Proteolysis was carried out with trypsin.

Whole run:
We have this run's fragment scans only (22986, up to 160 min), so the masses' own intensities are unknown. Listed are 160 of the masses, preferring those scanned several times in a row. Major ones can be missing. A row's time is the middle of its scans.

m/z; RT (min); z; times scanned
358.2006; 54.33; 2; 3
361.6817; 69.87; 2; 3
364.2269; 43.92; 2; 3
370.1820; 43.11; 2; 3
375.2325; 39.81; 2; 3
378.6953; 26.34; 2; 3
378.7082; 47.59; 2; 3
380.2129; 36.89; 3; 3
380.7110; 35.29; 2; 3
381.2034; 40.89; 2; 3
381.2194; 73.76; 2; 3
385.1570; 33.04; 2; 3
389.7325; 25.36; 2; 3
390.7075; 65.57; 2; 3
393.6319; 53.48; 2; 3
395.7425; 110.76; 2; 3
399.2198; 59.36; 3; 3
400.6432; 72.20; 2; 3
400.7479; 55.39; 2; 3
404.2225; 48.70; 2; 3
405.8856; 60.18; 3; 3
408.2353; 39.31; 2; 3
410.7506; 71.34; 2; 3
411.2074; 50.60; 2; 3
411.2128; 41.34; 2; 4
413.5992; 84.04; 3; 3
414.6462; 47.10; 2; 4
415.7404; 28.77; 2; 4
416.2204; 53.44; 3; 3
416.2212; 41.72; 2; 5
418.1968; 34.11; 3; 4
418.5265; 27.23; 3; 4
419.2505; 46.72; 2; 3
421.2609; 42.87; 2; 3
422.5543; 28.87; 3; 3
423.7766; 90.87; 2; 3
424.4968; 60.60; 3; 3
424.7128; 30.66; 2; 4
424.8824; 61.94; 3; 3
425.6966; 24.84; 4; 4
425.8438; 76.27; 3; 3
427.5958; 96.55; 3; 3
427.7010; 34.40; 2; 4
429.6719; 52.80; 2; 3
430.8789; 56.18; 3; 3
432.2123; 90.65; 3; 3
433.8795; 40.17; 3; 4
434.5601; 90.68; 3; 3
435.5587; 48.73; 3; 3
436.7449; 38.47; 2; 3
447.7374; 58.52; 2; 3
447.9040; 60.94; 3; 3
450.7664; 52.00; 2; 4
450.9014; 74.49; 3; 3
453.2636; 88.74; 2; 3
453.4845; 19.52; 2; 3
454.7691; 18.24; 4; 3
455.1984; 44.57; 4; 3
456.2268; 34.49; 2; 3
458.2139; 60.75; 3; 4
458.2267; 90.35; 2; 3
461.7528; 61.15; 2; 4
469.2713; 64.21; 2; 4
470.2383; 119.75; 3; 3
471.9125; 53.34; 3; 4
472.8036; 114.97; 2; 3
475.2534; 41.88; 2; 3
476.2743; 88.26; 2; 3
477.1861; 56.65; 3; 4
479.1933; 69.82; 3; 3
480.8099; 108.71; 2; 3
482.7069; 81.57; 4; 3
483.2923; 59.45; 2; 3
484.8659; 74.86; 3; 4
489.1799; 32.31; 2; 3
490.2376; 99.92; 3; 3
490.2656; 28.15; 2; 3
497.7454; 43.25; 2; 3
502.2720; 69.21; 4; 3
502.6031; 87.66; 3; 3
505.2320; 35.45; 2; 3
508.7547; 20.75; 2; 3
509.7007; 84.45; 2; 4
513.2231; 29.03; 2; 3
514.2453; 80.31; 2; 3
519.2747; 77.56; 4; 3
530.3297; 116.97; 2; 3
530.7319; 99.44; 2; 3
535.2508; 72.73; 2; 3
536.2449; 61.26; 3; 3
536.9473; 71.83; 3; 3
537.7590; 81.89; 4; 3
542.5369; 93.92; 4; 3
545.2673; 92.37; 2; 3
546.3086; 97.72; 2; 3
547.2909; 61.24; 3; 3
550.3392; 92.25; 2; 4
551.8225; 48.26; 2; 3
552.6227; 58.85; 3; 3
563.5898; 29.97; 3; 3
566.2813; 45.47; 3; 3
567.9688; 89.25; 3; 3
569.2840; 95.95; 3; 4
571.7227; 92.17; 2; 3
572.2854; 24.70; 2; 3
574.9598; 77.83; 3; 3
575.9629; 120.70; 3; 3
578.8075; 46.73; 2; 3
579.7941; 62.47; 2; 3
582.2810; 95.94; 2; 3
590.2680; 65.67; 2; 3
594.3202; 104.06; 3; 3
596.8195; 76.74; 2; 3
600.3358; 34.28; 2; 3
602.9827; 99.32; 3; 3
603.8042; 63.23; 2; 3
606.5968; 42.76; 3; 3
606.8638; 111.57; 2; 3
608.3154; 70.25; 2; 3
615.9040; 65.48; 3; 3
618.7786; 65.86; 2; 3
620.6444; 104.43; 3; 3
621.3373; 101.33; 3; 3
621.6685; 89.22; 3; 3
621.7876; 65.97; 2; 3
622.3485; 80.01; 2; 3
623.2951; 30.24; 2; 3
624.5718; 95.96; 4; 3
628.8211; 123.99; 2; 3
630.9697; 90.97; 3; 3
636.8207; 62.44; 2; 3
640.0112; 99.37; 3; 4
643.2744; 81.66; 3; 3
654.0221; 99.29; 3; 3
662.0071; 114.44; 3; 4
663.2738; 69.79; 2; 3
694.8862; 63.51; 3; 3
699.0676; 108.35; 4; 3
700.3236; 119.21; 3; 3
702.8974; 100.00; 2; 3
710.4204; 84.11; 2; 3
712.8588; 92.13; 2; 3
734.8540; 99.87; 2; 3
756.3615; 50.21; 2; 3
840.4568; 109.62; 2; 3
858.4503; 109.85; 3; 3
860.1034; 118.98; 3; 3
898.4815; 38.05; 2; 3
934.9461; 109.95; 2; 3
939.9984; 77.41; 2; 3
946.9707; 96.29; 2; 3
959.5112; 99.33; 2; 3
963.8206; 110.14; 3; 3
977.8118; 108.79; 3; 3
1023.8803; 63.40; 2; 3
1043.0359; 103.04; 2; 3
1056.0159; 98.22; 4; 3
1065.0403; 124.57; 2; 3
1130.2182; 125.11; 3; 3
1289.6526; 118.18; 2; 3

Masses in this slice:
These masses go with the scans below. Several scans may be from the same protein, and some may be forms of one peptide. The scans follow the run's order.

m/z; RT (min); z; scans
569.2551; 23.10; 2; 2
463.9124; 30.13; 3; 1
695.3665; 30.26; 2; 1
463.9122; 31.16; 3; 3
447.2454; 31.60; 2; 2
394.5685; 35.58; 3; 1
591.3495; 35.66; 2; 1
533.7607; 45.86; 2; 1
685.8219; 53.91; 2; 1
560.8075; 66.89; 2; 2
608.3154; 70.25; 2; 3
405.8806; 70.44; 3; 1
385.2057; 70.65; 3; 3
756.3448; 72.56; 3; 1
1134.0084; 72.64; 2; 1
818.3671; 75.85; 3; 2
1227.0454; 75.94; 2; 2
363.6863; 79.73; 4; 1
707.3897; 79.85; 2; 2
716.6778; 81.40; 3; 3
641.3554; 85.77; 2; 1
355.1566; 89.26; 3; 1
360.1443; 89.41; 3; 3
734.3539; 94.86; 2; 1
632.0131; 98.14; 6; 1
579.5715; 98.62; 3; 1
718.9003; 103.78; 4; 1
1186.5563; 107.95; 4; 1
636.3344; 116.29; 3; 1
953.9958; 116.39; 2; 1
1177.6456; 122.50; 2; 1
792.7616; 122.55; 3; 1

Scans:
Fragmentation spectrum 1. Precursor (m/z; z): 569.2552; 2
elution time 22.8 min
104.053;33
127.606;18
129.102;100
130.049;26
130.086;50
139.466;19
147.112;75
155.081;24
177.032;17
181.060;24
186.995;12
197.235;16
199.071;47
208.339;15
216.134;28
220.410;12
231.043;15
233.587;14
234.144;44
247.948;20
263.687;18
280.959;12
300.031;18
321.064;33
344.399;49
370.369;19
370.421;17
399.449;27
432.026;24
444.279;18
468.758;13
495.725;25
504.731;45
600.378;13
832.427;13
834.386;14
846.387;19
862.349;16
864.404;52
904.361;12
Proposed peptide: EC[Glutathione]RPLSK (prob. 90%)
Identified fragments:
y1-H2O: 129.102
y1-NH3: 130.086
y1: 147.112
y2-H2O: 216.134
y2: 234.144
y4: 444.279
y6-H2O(2+): 495.725
y6(2+): 504.731
y5: 600.378
b5: 904.361

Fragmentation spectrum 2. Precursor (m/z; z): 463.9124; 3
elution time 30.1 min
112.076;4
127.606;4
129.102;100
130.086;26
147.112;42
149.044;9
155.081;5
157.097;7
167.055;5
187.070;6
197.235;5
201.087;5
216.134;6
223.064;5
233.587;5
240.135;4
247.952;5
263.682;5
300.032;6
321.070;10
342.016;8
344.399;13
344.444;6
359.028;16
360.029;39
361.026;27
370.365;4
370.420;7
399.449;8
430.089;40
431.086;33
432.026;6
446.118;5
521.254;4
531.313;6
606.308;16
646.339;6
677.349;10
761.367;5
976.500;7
Proposed peptide: KVDASTGPETKEK (prob. 60%) or QRSDGTKGQWVK (prob. 10%)
Identified fragments, taking the likeliest candidate:
y1-H2O: 129.102
y1-NH3: 130.086
y1: 147.112
y9: 976.500

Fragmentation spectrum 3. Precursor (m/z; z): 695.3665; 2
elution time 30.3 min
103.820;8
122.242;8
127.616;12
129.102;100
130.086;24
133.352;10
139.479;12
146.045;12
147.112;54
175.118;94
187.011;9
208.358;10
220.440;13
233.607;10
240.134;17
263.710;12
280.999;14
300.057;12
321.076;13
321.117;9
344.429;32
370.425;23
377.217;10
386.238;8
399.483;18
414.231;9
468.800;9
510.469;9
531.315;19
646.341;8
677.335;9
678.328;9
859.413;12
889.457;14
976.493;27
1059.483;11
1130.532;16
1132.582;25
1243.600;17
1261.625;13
Proposed peptide: KVDASTGPETKEK (prob. 90%)
Identified fragments:
y1-H2O: 129.102
y1-NH3: 130.086
y1: 147.112
y3-H2O: 386.238
b4: 414.231
y8: 889.457
y9: 976.493
b12: 1243.600
y12: 1261.625

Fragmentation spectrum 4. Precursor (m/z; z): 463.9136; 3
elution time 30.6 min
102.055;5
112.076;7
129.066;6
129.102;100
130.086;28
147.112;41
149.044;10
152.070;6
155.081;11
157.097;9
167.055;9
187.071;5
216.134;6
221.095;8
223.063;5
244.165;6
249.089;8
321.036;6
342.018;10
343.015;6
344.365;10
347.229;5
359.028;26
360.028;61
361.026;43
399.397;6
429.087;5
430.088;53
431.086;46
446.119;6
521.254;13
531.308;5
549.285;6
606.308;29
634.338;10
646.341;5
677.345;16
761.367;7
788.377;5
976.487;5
Proposed peptide: KVDASTGPETKEK (prob. 90%)
Identified fragments:
E immonium: 102.055
y1-H2O: 129.102
y1-NH3: 130.086
y1: 147.112
b11-NH3(2+): 549.285
y5: 634.338
y9: 976.487

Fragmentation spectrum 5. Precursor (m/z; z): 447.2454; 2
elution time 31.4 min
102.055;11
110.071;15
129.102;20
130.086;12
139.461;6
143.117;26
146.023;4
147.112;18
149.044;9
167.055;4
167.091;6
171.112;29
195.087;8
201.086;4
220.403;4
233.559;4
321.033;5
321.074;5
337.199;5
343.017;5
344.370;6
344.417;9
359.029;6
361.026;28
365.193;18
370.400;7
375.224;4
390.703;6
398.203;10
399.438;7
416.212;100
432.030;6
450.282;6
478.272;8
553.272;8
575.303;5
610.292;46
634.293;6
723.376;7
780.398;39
Proposed peptide: IGIGHPGDK (prob. 99%)
Identified fragments:
H immonium: 110.071
y1-H2O: 129.102
y1-NH3: 130.086
a2: 143.117
y1: 147.112
int. GH-CO: 167.091
b2: 171.112
int. GH: 195.087
int. GIGH: 365.193
y8(2+): 390.703
y4-H2O: 398.203
y4: 416.212
a5: 450.282
b5: 478.272
y5: 553.272
y6: 610.292
y7: 723.376
y8: 780.398

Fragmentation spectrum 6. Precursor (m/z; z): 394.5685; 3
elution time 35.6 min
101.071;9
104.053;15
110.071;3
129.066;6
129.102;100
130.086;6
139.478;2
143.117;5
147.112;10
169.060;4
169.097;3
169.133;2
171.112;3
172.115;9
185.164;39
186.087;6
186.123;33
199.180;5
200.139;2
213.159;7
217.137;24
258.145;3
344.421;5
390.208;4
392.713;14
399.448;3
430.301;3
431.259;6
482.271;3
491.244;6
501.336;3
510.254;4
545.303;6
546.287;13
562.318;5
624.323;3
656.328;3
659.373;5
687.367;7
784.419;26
Proposed peptide: VLGKPPVSEQK (prob. 99%)
Identified fragments:
Q immonium: 101.071
y1-H2O: 129.102
y1-NH3: 130.086
y1: 147.112
a2: 185.164
b2: 213.159
y2-NH3: 258.145
y7(2+): 392.713
y4: 491.244
int. PPVSE: 510.254
y6: 687.367
y7: 784.419

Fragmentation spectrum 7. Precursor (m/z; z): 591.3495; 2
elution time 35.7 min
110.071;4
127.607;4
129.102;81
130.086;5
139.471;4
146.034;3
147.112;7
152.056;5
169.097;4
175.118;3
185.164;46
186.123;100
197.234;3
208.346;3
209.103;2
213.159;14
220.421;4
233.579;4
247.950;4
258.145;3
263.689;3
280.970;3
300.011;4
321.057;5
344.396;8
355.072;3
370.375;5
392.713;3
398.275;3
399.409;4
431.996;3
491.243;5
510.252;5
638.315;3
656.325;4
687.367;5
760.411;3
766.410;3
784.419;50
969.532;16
The same neutral mass as scan 6, at another charge and at about the same time. The peaks in common include scan 6's b2, y1, y4, y6, y7 and y7(2+).
Proposed peptide: VLGKPPVSEQK (prob. 99%)
Identified fragments:
y1-H2O: 129.102
y1-NH3: 130.086
y1: 147.112
a2: 185.164
b2: 213.159
y2-NH3: 258.145
y7(2+): 392.713
b4: 398.275
y4: 491.243
int. PPVSE: 510.252
int. PPVSEQ: 638.315
y6: 687.367
y7-H2O: 766.410
y7: 784.419
y9: 969.532

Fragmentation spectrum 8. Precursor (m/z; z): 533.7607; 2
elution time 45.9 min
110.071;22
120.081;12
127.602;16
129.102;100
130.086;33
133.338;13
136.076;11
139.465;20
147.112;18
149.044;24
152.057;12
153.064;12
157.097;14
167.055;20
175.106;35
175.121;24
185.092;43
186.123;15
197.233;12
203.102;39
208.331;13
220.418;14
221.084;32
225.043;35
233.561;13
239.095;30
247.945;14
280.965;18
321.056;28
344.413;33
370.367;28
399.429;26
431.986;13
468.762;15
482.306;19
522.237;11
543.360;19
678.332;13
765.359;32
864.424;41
Proposed peptide: TTVSGVEMSR (prob. 90%)
Identified fragments:
a2: 175.106
y1: 175.121
b2-H2O: 185.092
b2: 203.102
y4: 522.237
y6: 678.332
y7: 765.359
y8: 864.424

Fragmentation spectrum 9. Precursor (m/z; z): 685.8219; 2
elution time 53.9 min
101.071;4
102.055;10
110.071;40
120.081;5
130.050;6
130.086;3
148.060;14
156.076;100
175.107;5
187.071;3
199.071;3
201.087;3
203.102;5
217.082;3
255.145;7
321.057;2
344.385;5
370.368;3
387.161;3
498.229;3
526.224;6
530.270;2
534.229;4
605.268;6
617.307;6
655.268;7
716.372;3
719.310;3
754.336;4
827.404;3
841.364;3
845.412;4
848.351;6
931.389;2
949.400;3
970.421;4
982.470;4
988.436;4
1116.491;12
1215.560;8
Proposed peptide: TTGEHEVSFQVH (prob. 99%)
Identified fragments:
Q immonium: 101.071
E immonium: 102.055
H immonium: 110.071
F immonium: 120.081
y1: 156.076
a2: 175.107
int. GE: 187.071
b2: 203.102
y2: 255.145
a5: 498.229
b5: 526.224
y4: 530.270
y5: 617.307
b6: 655.268
y6: 716.372
b7: 754.336
y7-H2O: 827.404
b8: 841.364
y7: 845.412
b9-H2O: 970.421
y8: 982.470
b9: 988.436
b10: 1116.491
b11: 1215.560

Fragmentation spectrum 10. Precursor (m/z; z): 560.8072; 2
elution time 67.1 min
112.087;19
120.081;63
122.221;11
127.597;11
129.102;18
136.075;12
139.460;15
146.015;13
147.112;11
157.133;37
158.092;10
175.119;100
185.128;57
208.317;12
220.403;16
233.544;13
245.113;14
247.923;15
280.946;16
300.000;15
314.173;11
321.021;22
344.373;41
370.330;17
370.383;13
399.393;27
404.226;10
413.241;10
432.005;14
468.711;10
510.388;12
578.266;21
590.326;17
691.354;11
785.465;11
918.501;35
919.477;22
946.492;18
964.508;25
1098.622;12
Proposed peptide: unassigned

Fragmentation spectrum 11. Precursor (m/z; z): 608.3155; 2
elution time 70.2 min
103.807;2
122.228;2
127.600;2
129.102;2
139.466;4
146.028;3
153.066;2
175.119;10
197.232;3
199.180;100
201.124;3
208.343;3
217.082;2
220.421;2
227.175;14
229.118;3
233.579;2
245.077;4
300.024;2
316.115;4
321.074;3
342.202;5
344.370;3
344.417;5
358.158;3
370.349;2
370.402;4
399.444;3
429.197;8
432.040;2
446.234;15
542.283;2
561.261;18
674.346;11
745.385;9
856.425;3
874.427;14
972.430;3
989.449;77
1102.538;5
Proposed peptide: LIDEAIDEAAR (prob. 99%)
Identified fragments:
y1: 175.119
a2: 199.180
int. ID-CO: 201.124
int. DE-CO: 217.082
b2: 227.175
int. ID: 229.118
int. DE: 245.077
int. DEA: 316.115
b3: 342.202
int. IDE: 358.158
int. IDEA: 429.197
y4: 446.234
b5: 542.283
y5: 561.261
y6: 674.346
y7: 745.385
y8: 874.427
y9-NH3: 972.430
y9: 989.449
y10: 1102.538

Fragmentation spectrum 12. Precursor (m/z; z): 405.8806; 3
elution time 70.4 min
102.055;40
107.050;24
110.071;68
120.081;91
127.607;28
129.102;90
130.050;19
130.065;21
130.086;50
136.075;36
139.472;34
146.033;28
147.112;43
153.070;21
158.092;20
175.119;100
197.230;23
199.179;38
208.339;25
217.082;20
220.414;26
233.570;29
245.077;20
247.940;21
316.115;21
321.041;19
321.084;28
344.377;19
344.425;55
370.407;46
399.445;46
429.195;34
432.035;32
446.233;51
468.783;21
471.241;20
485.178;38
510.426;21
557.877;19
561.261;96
Same neutral mass as scan 11, at another charge and at about the same time. The peaks in common include that scan's y1, y4 and y5.
Proposed peptide: LIDEAIDEAAR (prob. 90%)
Identified fragments:
E immonium: 102.055
y1-NH3: 158.092
y1: 175.119
a2: 199.179
int. DEA: 316.115
int. IDEA: 429.195
y4: 446.233
b4: 471.241
y5: 561.261

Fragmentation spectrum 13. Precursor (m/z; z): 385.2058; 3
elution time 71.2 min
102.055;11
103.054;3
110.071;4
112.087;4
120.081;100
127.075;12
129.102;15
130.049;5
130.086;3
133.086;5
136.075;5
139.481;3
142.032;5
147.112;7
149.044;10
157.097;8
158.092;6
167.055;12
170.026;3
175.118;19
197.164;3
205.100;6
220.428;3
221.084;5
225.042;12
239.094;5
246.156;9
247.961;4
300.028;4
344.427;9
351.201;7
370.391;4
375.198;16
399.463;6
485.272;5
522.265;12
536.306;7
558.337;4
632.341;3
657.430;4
Proposed peptide: KNIEFFEAR (prob. 99%)
Identified fragments:
E immonium: 102.055
R-NH3 immonium: 112.087
F immonium: 120.081
y1-NH3: 158.092
y1: 175.118
y2: 246.156
y3: 375.198
b4: 485.272
y4: 522.265
b5: 632.341

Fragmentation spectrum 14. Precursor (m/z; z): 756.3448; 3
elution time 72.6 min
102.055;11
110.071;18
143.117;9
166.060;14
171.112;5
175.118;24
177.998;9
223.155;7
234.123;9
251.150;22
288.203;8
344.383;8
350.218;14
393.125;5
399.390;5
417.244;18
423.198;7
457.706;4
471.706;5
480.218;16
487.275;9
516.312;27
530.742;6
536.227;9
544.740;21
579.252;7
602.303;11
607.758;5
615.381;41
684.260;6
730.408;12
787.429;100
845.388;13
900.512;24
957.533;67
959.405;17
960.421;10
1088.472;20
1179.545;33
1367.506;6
Proposed peptide: LHVHDENNEC[Cysteinyl]GIGDVVEIR (prob. 90%)
Identified fragments:
E immonium: 102.055
H immonium: 110.071
int. GI-CO: 143.117
int. GI: 171.112
y1: 175.118
a2: 223.155
b2: 251.150
y2: 288.203
b3: 350.218
int. C[Cysteinyl]GI: 393.125
y3: 417.244
b7(2+): 423.198
b8-NH3(2+): 471.706
b8(2+): 480.218
b4: 487.275
y4: 516.312
b9-NH3(2+): 536.227
b9(2+): 544.740
b5: 602.303
y5: 615.381
b11(2+): 684.260
y6: 730.408
y7: 787.429
b7: 845.388
y8: 900.512
y9: 957.533
y16(2+): 959.405
b9: 1088.472
y10: 1179.545
b11: 1367.506

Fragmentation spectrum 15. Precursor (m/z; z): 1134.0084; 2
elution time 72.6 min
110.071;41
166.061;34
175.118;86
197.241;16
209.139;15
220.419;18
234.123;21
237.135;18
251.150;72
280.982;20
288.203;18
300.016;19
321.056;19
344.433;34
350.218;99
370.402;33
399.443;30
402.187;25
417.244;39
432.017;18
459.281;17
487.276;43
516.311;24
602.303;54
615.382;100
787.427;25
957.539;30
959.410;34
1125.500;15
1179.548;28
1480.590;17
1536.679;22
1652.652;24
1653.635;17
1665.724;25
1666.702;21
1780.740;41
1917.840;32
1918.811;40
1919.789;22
The same neutral mass as scan 14, in a different charge state and at about the same time. Recurring here: that scan's y2, y3, y4, y5, y7, y9, y10 and y16(2+).
Proposed peptide: LHVHDENNEC[Cysteinyl]GIGDVVEIR (prob. 90%)
Identified fragments:
H immonium: 110.071
y1: 175.118
int. HV-CO: 209.139
int. HV: 237.135
b2: 251.150
y2: 288.203
b3: 350.218
y3: 417.244
a4: 459.281
b4: 487.276
y4: 516.311
b5: 602.303
y5: 615.382
y7: 787.427
y9: 957.539
y16(2+): 959.410
parent-NH3(2+): 1125.500
y10: 1179.548
b12: 1480.590
y13: 1536.679
b14: 1652.652
y14: 1665.724
y15: 1780.740

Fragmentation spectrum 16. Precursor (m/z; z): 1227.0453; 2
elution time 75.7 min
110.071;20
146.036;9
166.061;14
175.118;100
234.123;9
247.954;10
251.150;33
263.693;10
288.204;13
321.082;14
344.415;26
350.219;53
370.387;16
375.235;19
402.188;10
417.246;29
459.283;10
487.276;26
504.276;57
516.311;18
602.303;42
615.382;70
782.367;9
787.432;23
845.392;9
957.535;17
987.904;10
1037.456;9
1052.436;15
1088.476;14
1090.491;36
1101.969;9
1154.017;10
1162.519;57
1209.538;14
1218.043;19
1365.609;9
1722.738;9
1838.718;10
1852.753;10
Relative to scan 14, the neutral mass is about 186.06 Da heavier. Shared peaks include scan 14's b9, y1, y2, y3, y4, y5, y7 and y9. Moved by the same mass, divided by the ion's charge: scan 14's y10 to 1365.609, y16(2+) to 1052.436.
Proposed peptide: LHVHDENNEC[Glutathione]GIGDVVEIR (prob. 90%)
Identified fragments:
H immonium: 110.071
y1: 175.118
b2: 251.150
y2: 288.204
b3: 350.219
y3: 417.246
a4: 459.283
b4: 487.276
y4: 516.311
b5: 602.303
y5: 615.382
y7: 787.432
b7: 845.392
y9: 957.535
y16(2+): 1052.436
b9: 1088.476
y17(2+): 1101.969
parent-H2O(2+): 1218.043
y10: 1365.609
y13: 1722.738
b14: 1838.718

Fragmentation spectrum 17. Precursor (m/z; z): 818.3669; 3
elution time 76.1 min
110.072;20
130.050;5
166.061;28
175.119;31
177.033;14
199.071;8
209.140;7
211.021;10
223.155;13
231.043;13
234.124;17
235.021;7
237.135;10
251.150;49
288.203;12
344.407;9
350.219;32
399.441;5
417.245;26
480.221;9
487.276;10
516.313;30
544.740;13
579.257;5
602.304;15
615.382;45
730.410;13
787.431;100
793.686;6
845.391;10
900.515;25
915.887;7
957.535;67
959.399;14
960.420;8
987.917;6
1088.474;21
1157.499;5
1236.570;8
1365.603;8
The same neutral mass as scan 16, in a different charge state and at about the same time. The peaks in common include scan 16's y1, y2, y3, y4, y5, y7, y9 and y10.
Proposed peptide: LHVHDENNEC[Glutathione]GIGDVVEIR (prob. 90%)
Identified fragments:
H immonium: 110.072
y1: 175.119
int. HV-CO: 209.140
a2: 223.155
int. HV: 237.135
b2: 251.150
y2: 288.203
b3: 350.219
y3: 417.245
b8(2+): 480.221
b4: 487.276
y4: 516.313
b9(2+): 544.740
b5: 602.304
y5: 615.382
y6: 730.410
y7: 787.431
b7: 845.391
y8: 900.515
y9: 957.535
b9: 1088.474
y10: 1365.603

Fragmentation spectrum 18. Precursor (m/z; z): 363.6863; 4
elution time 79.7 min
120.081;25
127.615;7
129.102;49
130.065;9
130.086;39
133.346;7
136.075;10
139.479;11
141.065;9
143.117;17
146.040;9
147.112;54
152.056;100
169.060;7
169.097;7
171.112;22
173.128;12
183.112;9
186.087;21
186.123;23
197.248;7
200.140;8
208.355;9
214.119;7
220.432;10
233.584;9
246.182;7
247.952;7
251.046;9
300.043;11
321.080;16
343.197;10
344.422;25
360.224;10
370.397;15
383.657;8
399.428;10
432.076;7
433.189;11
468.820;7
Proposed peptide: VANLGSLGDQVNVK plus a potassium ion in place of a proton (+37.956 Da), site not determined (prob. 40%)
Identified fragments:
y1-H2O: 129.102
y1-NH3: 130.086
a2: 143.117
y1: 147.112
b2: 171.112
y2: 246.182
y3-NH3: 343.197
y3: 360.224

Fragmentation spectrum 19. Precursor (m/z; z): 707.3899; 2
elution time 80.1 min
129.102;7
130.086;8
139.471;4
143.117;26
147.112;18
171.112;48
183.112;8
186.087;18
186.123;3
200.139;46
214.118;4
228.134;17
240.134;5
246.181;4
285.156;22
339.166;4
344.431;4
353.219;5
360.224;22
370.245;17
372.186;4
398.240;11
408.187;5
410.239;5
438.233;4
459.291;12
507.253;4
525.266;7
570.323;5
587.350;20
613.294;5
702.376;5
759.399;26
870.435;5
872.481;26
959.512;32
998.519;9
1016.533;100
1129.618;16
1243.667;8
Proposed peptide: VANLGSLGDQVNVK (prob. 99%)
Identified fragments:
y1-H2O: 129.102
y1-NH3: 130.086
a2: 143.117
y1: 147.112
b2: 171.112
int. AN: 186.087
int. VN-CO: 186.123
int. NL-CO: 200.139
int. VN: 214.118
int. NL: 228.134
y2: 246.181
b3: 285.156
y3: 360.224
a4: 370.245
int. NLGS: 372.186
b4: 398.240
b5-NH3: 438.233
y4: 459.291
b6-NH3: 525.266
y5-NH3: 570.323
y5: 587.350
y6: 702.376
y7: 759.399
y8: 872.481
y9: 959.512
y10-H2O: 998.519
y10: 1016.533
y11: 1129.618
y12: 1243.667

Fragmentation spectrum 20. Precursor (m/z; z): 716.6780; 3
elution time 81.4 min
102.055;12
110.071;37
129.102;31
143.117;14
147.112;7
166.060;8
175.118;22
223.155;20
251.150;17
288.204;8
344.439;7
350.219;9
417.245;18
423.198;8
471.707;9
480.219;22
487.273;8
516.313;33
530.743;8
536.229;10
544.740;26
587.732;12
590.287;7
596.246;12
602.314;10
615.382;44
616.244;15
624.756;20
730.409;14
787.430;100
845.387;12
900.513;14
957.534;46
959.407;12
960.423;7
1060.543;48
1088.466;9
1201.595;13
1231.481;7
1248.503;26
Relative to scan 15, this peptide measures about 118.99 Da lighter. The peaks in common include that scan's b4, y1, y2, y3, y4, y5, y7 and y9. Shifted by that mass: that scan's y10 to 1060.543.
Proposed peptide: LHVHDENNECGIGDVVEIR (prob. 99%)
Identified fragments:
E immonium: 102.055
H immonium: 110.071
y1: 175.118
a2: 223.155
b2: 251.150
y2: 288.204
b3: 350.219
y3: 417.245
b7(2+): 423.198
b8-NH3(2+): 471.707
b8(2+): 480.219
b4: 487.273
y4: 516.313
b9-NH3(2+): 536.229
b9(2+): 544.740
b10-NH3(2+): 587.732
b10(2+): 596.246
y5: 615.382
b11-NH3(2+): 616.244
b11(2+): 624.756
y6: 730.409
y7: 787.430
b7: 845.387
y8: 900.513
y9: 957.534
y10: 1060.543
b9: 1088.466
b11-NH3: 1231.481
b11: 1248.503

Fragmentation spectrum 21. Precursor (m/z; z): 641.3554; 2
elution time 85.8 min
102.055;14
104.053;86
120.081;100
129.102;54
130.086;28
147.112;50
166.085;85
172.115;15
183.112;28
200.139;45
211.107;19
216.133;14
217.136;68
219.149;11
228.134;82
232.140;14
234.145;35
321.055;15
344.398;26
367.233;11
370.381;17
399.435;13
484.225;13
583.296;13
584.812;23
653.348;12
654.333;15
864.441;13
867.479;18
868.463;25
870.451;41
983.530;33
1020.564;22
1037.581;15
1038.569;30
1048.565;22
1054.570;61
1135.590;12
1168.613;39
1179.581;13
Proposed peptide: INALETVTIASK with a sodium ion in place of a proton (+21.982 Da); the site is not settled (prob. 90%)
Identified fragments:
y1-H2O: 129.102
y1-NH3: 130.086
y1: 147.112
a2: 200.139
b2-NH3: 211.107
y2-H2O: 216.133
b2: 228.134
y2: 234.145
y11(2+): 584.812
b8: 864.441
y8: 870.451
y9: 983.530
a10: 1020.564
b10: 1048.565
y10: 1054.570
b11: 1135.590
y11: 1168.613

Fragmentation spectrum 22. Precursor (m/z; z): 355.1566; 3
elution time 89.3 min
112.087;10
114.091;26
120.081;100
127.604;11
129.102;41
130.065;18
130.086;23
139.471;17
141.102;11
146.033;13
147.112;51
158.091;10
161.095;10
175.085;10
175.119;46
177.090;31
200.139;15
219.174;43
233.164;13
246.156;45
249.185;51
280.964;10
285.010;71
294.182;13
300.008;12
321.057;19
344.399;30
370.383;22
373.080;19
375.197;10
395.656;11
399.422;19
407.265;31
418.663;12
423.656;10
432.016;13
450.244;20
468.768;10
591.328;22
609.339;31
Relative to scan 13, the neutral mass is about 90.15 Da lighter. The peaks in common include scan 13's y1, y2 and y3.
Proposed peptide: NIEFFEAR and a calcium ion in place of two protons (+37.947 Da), position not fixed by the fragments (prob. 90%)
Identified fragments:
R-NH3 immonium: 112.087
F immonium: 120.081
y1-NH3: 158.091
y1: 175.119
a2: 200.139
y2: 246.156
y3: 375.197
y6(2+): 418.663

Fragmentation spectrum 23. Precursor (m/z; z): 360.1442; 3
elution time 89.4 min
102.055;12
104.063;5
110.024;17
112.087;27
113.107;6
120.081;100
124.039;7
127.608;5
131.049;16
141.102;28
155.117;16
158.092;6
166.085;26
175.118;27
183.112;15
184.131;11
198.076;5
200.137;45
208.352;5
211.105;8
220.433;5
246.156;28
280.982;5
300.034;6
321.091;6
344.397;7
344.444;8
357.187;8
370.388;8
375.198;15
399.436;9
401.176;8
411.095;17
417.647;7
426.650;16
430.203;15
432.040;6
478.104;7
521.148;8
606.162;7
Proposed peptide: NIEFFEAR with an iron(III) ion in place of three protons (+52.911 Da) (unlocalised) (prob. 40%)
Identified fragments:
E immonium: 102.055
R-NH3 immonium: 112.087
F immonium: 120.081
y1-NH3: 158.092
y1: 175.118
a2: 200.137
b2-NH3: 211.105
y2: 246.156
y3-H2O: 357.187
y3: 375.198

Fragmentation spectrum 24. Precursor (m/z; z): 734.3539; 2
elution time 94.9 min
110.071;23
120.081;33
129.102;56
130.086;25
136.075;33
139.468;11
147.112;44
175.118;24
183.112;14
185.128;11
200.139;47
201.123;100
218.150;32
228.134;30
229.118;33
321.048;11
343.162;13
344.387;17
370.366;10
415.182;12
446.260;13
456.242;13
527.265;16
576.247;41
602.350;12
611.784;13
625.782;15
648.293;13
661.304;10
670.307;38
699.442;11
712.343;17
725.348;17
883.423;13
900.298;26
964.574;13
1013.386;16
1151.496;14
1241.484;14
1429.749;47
Proposed peptide: unassigned

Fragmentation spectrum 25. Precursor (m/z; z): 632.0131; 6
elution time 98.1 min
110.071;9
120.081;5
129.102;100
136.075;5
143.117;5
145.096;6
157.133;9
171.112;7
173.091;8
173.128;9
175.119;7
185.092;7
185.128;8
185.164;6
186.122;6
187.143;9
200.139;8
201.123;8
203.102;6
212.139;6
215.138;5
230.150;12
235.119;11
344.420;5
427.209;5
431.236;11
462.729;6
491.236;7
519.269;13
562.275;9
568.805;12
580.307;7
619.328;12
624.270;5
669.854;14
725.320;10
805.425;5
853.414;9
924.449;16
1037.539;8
Proposed peptide: TKPHVNVGTIGHVDHGKTTLTAAITTELAKTYGGAAR (prob. 40%)
Identified fragments:
H immonium: 110.071
Y immonium: 136.075
y1: 175.119
b2-H2O: 212.139
b2: 230.150
y5: 431.236
y11(2+): 568.805
y12(2+): 619.328
y13(2+): 669.854
y8-H2O: 805.425

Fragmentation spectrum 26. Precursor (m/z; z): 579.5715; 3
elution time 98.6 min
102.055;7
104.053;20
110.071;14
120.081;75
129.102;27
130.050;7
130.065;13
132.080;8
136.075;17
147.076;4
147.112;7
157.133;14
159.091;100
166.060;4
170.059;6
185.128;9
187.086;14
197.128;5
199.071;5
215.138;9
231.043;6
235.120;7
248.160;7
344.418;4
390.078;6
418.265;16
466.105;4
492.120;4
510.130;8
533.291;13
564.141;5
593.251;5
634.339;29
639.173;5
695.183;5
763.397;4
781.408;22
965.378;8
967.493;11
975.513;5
Proposed peptide: C[Glutathione]TEMWFTDGLTK (prob. 85%)
Identified fragments:
E immonium: 102.055
M immonium: 104.053
F immonium: 120.081
y1-H2O: 129.102
y1: 147.112
W immonium: 159.091
int. LT-H2O: 197.128
int. LT: 215.138
y2: 248.160
y4: 418.265
b2-H2O: 492.120
b2: 510.130
y5: 533.291
y6: 634.339
b3: 639.173
y7-H2O: 763.397
y7: 781.408
y8: 967.493

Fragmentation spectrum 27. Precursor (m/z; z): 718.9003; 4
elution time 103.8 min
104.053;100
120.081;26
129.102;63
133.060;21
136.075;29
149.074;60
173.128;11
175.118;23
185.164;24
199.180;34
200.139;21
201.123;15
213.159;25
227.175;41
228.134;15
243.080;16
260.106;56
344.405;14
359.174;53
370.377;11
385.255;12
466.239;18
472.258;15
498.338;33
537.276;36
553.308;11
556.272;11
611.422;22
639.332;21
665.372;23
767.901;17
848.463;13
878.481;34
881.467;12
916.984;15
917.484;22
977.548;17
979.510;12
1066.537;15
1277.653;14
Proposed peptide: MQVILLDKVANLGSLGDQVNVKAGYAR (prob. 99%)
Identified fragments:
M immonium: 104.053
Y immonium: 136.075
int. SL-CO: 173.128
y1: 175.118
int. VI-CO: 185.164
int. IL-CO: 199.180
int. KA: 200.139
int. SL: 201.123
int. VI: 213.159
int. IL: 227.175
int. QV: 228.134
b2-NH3: 243.080
b2: 260.106
b3: 359.174
y4: 466.239
b4: 472.258
y5: 537.276
y10(2+): 553.308
y12(2+): 639.332
y6: 665.372
y15(2+): 767.901
y8: 878.481
y17(2+): 881.467
y18(2+): 916.984
y18(2+) 13C: 917.484
y9: 977.548
y12: 1277.653

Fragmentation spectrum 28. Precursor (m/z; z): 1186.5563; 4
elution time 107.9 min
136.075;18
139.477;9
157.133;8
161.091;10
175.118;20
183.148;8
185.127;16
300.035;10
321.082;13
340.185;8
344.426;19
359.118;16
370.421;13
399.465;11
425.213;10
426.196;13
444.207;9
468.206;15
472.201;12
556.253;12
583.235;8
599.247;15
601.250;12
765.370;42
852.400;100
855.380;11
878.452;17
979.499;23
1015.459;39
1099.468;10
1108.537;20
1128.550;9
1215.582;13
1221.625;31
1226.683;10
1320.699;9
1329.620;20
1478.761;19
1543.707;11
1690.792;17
Proposed peptide: none found

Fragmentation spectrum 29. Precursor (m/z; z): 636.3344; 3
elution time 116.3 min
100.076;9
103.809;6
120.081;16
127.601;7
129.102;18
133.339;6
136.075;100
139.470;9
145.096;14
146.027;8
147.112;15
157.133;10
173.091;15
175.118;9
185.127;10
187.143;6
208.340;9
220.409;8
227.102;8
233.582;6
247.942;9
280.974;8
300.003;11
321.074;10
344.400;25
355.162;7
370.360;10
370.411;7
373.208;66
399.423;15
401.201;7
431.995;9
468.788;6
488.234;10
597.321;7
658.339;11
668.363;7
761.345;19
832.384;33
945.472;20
Proposed peptide: ATLDTLALYLACGIDPEK (prob. 99%)
Identified fragments:
y1-H2O: 129.102
Y immonium: 136.075
a2: 145.096
y1: 147.112
int. LA-CO: 157.133
b2: 173.091
int. LA: 185.127
int. PE: 227.102
y3: 373.208
b4: 401.201
y4: 488.234
b6-H2O: 597.321
y6: 658.339
b7-H2O: 668.363
y7: 761.345
y8: 832.384
y9: 945.472

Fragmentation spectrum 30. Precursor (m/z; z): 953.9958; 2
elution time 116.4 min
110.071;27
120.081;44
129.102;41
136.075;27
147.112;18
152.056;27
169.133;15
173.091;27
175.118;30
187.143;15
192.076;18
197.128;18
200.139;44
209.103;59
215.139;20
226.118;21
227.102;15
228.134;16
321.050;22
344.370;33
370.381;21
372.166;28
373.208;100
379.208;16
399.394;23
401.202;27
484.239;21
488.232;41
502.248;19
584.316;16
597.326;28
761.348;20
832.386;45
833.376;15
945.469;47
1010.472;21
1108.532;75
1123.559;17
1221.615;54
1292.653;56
The same neutral mass as scan 29, at another charge and at about the same time. Recurring here: scan 29's b2, b4, y1, y3, y4, y7, y8 and y9.
Proposed peptide: ATLDTLALYLACGIDPEK (prob. 99%)
Identified fragments:
y1-H2O: 129.102
Y immonium: 136.075
y1: 147.112
b2: 173.091
int. TL-CO: 187.143
int. TL-H2O: 197.128
int. TL: 215.139
int. PE: 227.102
y3: 373.208
b4: 401.202
b5-H2O: 484.239
y4: 488.232
b5: 502.248
b6-H2O: 597.326
y7: 761.348
y8: 832.386
y9: 945.469
y10: 1108.532
y11: 1221.615
y12: 1292.653

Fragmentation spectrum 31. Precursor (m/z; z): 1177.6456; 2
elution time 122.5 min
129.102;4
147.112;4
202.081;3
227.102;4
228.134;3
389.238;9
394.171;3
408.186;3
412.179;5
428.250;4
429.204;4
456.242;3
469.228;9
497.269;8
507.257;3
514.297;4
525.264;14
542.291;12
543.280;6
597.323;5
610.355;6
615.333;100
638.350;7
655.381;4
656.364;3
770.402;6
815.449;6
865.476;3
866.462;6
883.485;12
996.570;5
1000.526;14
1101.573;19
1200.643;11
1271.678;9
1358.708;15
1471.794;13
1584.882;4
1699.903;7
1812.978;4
Proposed peptide: AGVSNLLDILSAVTGQSIPELEK (prob. 99%)
Identified fragments:
y1-H2O: 129.102
y1: 147.112
int. SN: 202.081
int. PE: 227.102
b3: 228.134
y3: 389.238
b5-NH3: 412.179
int. SNLL: 428.250
b5: 429.204
int. NLLD: 456.242
int. PELE: 469.228
a6: 514.297
b6-NH3: 525.264
b6: 542.291
y5-H2O: 597.323
y5: 615.333
b7-NH3: 638.350
b7: 655.381
b8: 770.402
y7: 815.449
b9-H2O: 865.476
b9-NH3: 866.462
b9: 883.485
b10: 996.570
y9: 1000.526
y10: 1101.573
y11: 1200.643
y12: 1271.678
y13: 1358.708
y14: 1471.794
y15: 1584.882
y16: 1699.903
y17: 1812.978

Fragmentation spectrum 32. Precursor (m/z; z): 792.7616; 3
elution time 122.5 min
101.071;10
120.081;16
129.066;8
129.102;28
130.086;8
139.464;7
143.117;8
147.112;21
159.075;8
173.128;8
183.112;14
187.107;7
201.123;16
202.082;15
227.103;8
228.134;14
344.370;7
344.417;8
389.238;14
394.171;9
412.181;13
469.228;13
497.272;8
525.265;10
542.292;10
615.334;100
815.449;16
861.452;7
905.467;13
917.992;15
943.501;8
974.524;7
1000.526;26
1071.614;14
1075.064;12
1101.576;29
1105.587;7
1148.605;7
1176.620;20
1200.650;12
Compared with scan 31, the neutral mass is about 21.99 Da heavier. Recurring here: that scan's b6, y1, y3, y5, y7, y9, y10 and y11. Moved by the same mass: scan 31's b9 to 905.467.
Proposed peptide: AGVSNLLDILSAVTGQSIPELEK + a sodium ion in place of a proton (+21.982 Da) (site open) (prob. 90%)
Identified fragments:
a2: 101.071
b2: 129.066
y1-H2O: 129.102
y1-NH3: 130.086
y1: 147.112
int. SA: 159.075
int. LS-CO: 173.128
int. LS-H2O: 183.112
int. VS: 187.107
int. LS: 201.123
int. SN: 202.082
int. PE: 227.103
b3: 228.134
y3: 389.238
b5-NH3: 412.181
int. PELE: 469.228
b6-NH3: 525.265
b6: 542.292
y5: 615.334
y7: 815.449
y16(2+): 861.452
b9: 905.467
y17(2+): 917.992
y8: 943.501
y18(2+): 974.524
y9: 1000.526
y20(2+): 1075.064
y10: 1101.576
b11: 1105.587
b12: 1176.620
y11: 1200.650

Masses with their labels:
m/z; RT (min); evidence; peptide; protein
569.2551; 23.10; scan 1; EC[Glutathione]RPLSK; rpsQ
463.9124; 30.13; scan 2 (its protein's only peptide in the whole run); KVDASTGPETKEK (uncertain); msp3E, if the peptide is right (rests on one peptide)
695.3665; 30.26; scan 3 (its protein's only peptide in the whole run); KVDASTGPETKEK; msp3E (rests on one peptide)
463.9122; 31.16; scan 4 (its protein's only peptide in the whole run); KVDASTGPETKEK; msp3E (rests on one peptide)
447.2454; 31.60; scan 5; IGIGHPGDK; pth
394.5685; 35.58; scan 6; VLGKPPVSEQK; pth
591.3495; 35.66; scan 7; VLGKPPVSEQK; pth
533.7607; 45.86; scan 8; TTVSGVEMSR; rbfA
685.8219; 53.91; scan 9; TTGEHEVSFQVH; rplI
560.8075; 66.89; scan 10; not assigned; -
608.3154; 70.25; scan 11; LIDEAIDEAAR; pth
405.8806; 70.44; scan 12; LIDEAIDEAAR; pth
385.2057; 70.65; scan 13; KNIEFFEAR; rplI
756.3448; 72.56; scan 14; LHVHDENNEC[Cysteinyl]GIGDVVEIR; rpsQ
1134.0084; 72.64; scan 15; LHVHDENNEC[Cysteinyl]GIGDVVEIR; rpsQ
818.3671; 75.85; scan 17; LHVHDENNEC[Glutathione]GIGDVVEIR; rpsQ
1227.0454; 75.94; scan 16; LHVHDENNEC[Glutathione]GIGDVVEIR; rpsQ
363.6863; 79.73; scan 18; VANLGSLGDQVNVK and a potassium ion in place of a proton (+37.956 Da), position not fixed by the fragments (only a guess); rplI, if the peptide is right
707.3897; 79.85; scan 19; VANLGSLGDQVNVK; rplI
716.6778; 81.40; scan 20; LHVHDENNECGIGDVVEIR; rpsQ
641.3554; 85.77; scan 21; INALETVTIASK + a sodium ion in place of a proton (+21.982 Da) (site open); rplI
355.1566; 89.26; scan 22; NIEFFEAR with a calcium ion in place of two protons (+37.947 Da) (unlocalised); rplI
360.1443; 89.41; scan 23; NIEFFEAR with an iron(III) ion in place of three protons (+52.911 Da); the site is not settled (only a guess); rplI, if the peptide is right
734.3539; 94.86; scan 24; not assigned; -
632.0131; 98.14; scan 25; TKPHVNVGTIGHVDHGKTTLTAAITTELAKTYGGAAR (only a guess); -
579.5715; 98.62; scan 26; C[Glutathione]TEMWFTDGLTK; pth
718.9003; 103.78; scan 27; MQVILLDKVANLGSLGDQVNVKAGYAR; rplI
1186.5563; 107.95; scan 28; not assigned; -
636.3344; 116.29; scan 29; ATLDTLALYLACGIDPEK; trpS
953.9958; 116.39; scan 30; ATLDTLALYLACGIDPEK; trpS
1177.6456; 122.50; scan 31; AGVSNLLDILSAVTGQSIPELEK; trpS
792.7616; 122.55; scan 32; AGVSNLLDILSAVTGQSIPELEK plus a sodium ion in place of a proton (+21.982 Da), site not determined; trpS

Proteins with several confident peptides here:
- Scans 1, 14, 15, 16, 17 and 20: 2 peptides of Small ribosomal subunit protein uS17 (rpsQ, P0AG65, Escherichia coli). These scans cover residues 44-69 of its 84 residues.
- Scans 5, 6, 7, 11, 12 and 26: 4 peptides of Peptidyl-tRNA hydrolase (pth, P0A7D3, Escherichia coli). These scans cover residues 135-143 and 150-183 of its 194 residues.
- Scans 9, 13, 19, 21, 22 and 27: 6 peptides of Large ribosomal subunit protein bL9 (rplI, P0A7R3, Escherichia coli). These scans cover residues 1-27, 42-50, 72-83 and 124-135 of its 149 residues. Scans 18 and 23 may belong here too.
- Scans 29, 30, 31 and 32: 2 peptides of Tryptophan--tRNA ligase (trpS, P00954, Escherichia coli). These scans cover residues 59-76 and 241-263 of its 334 residues.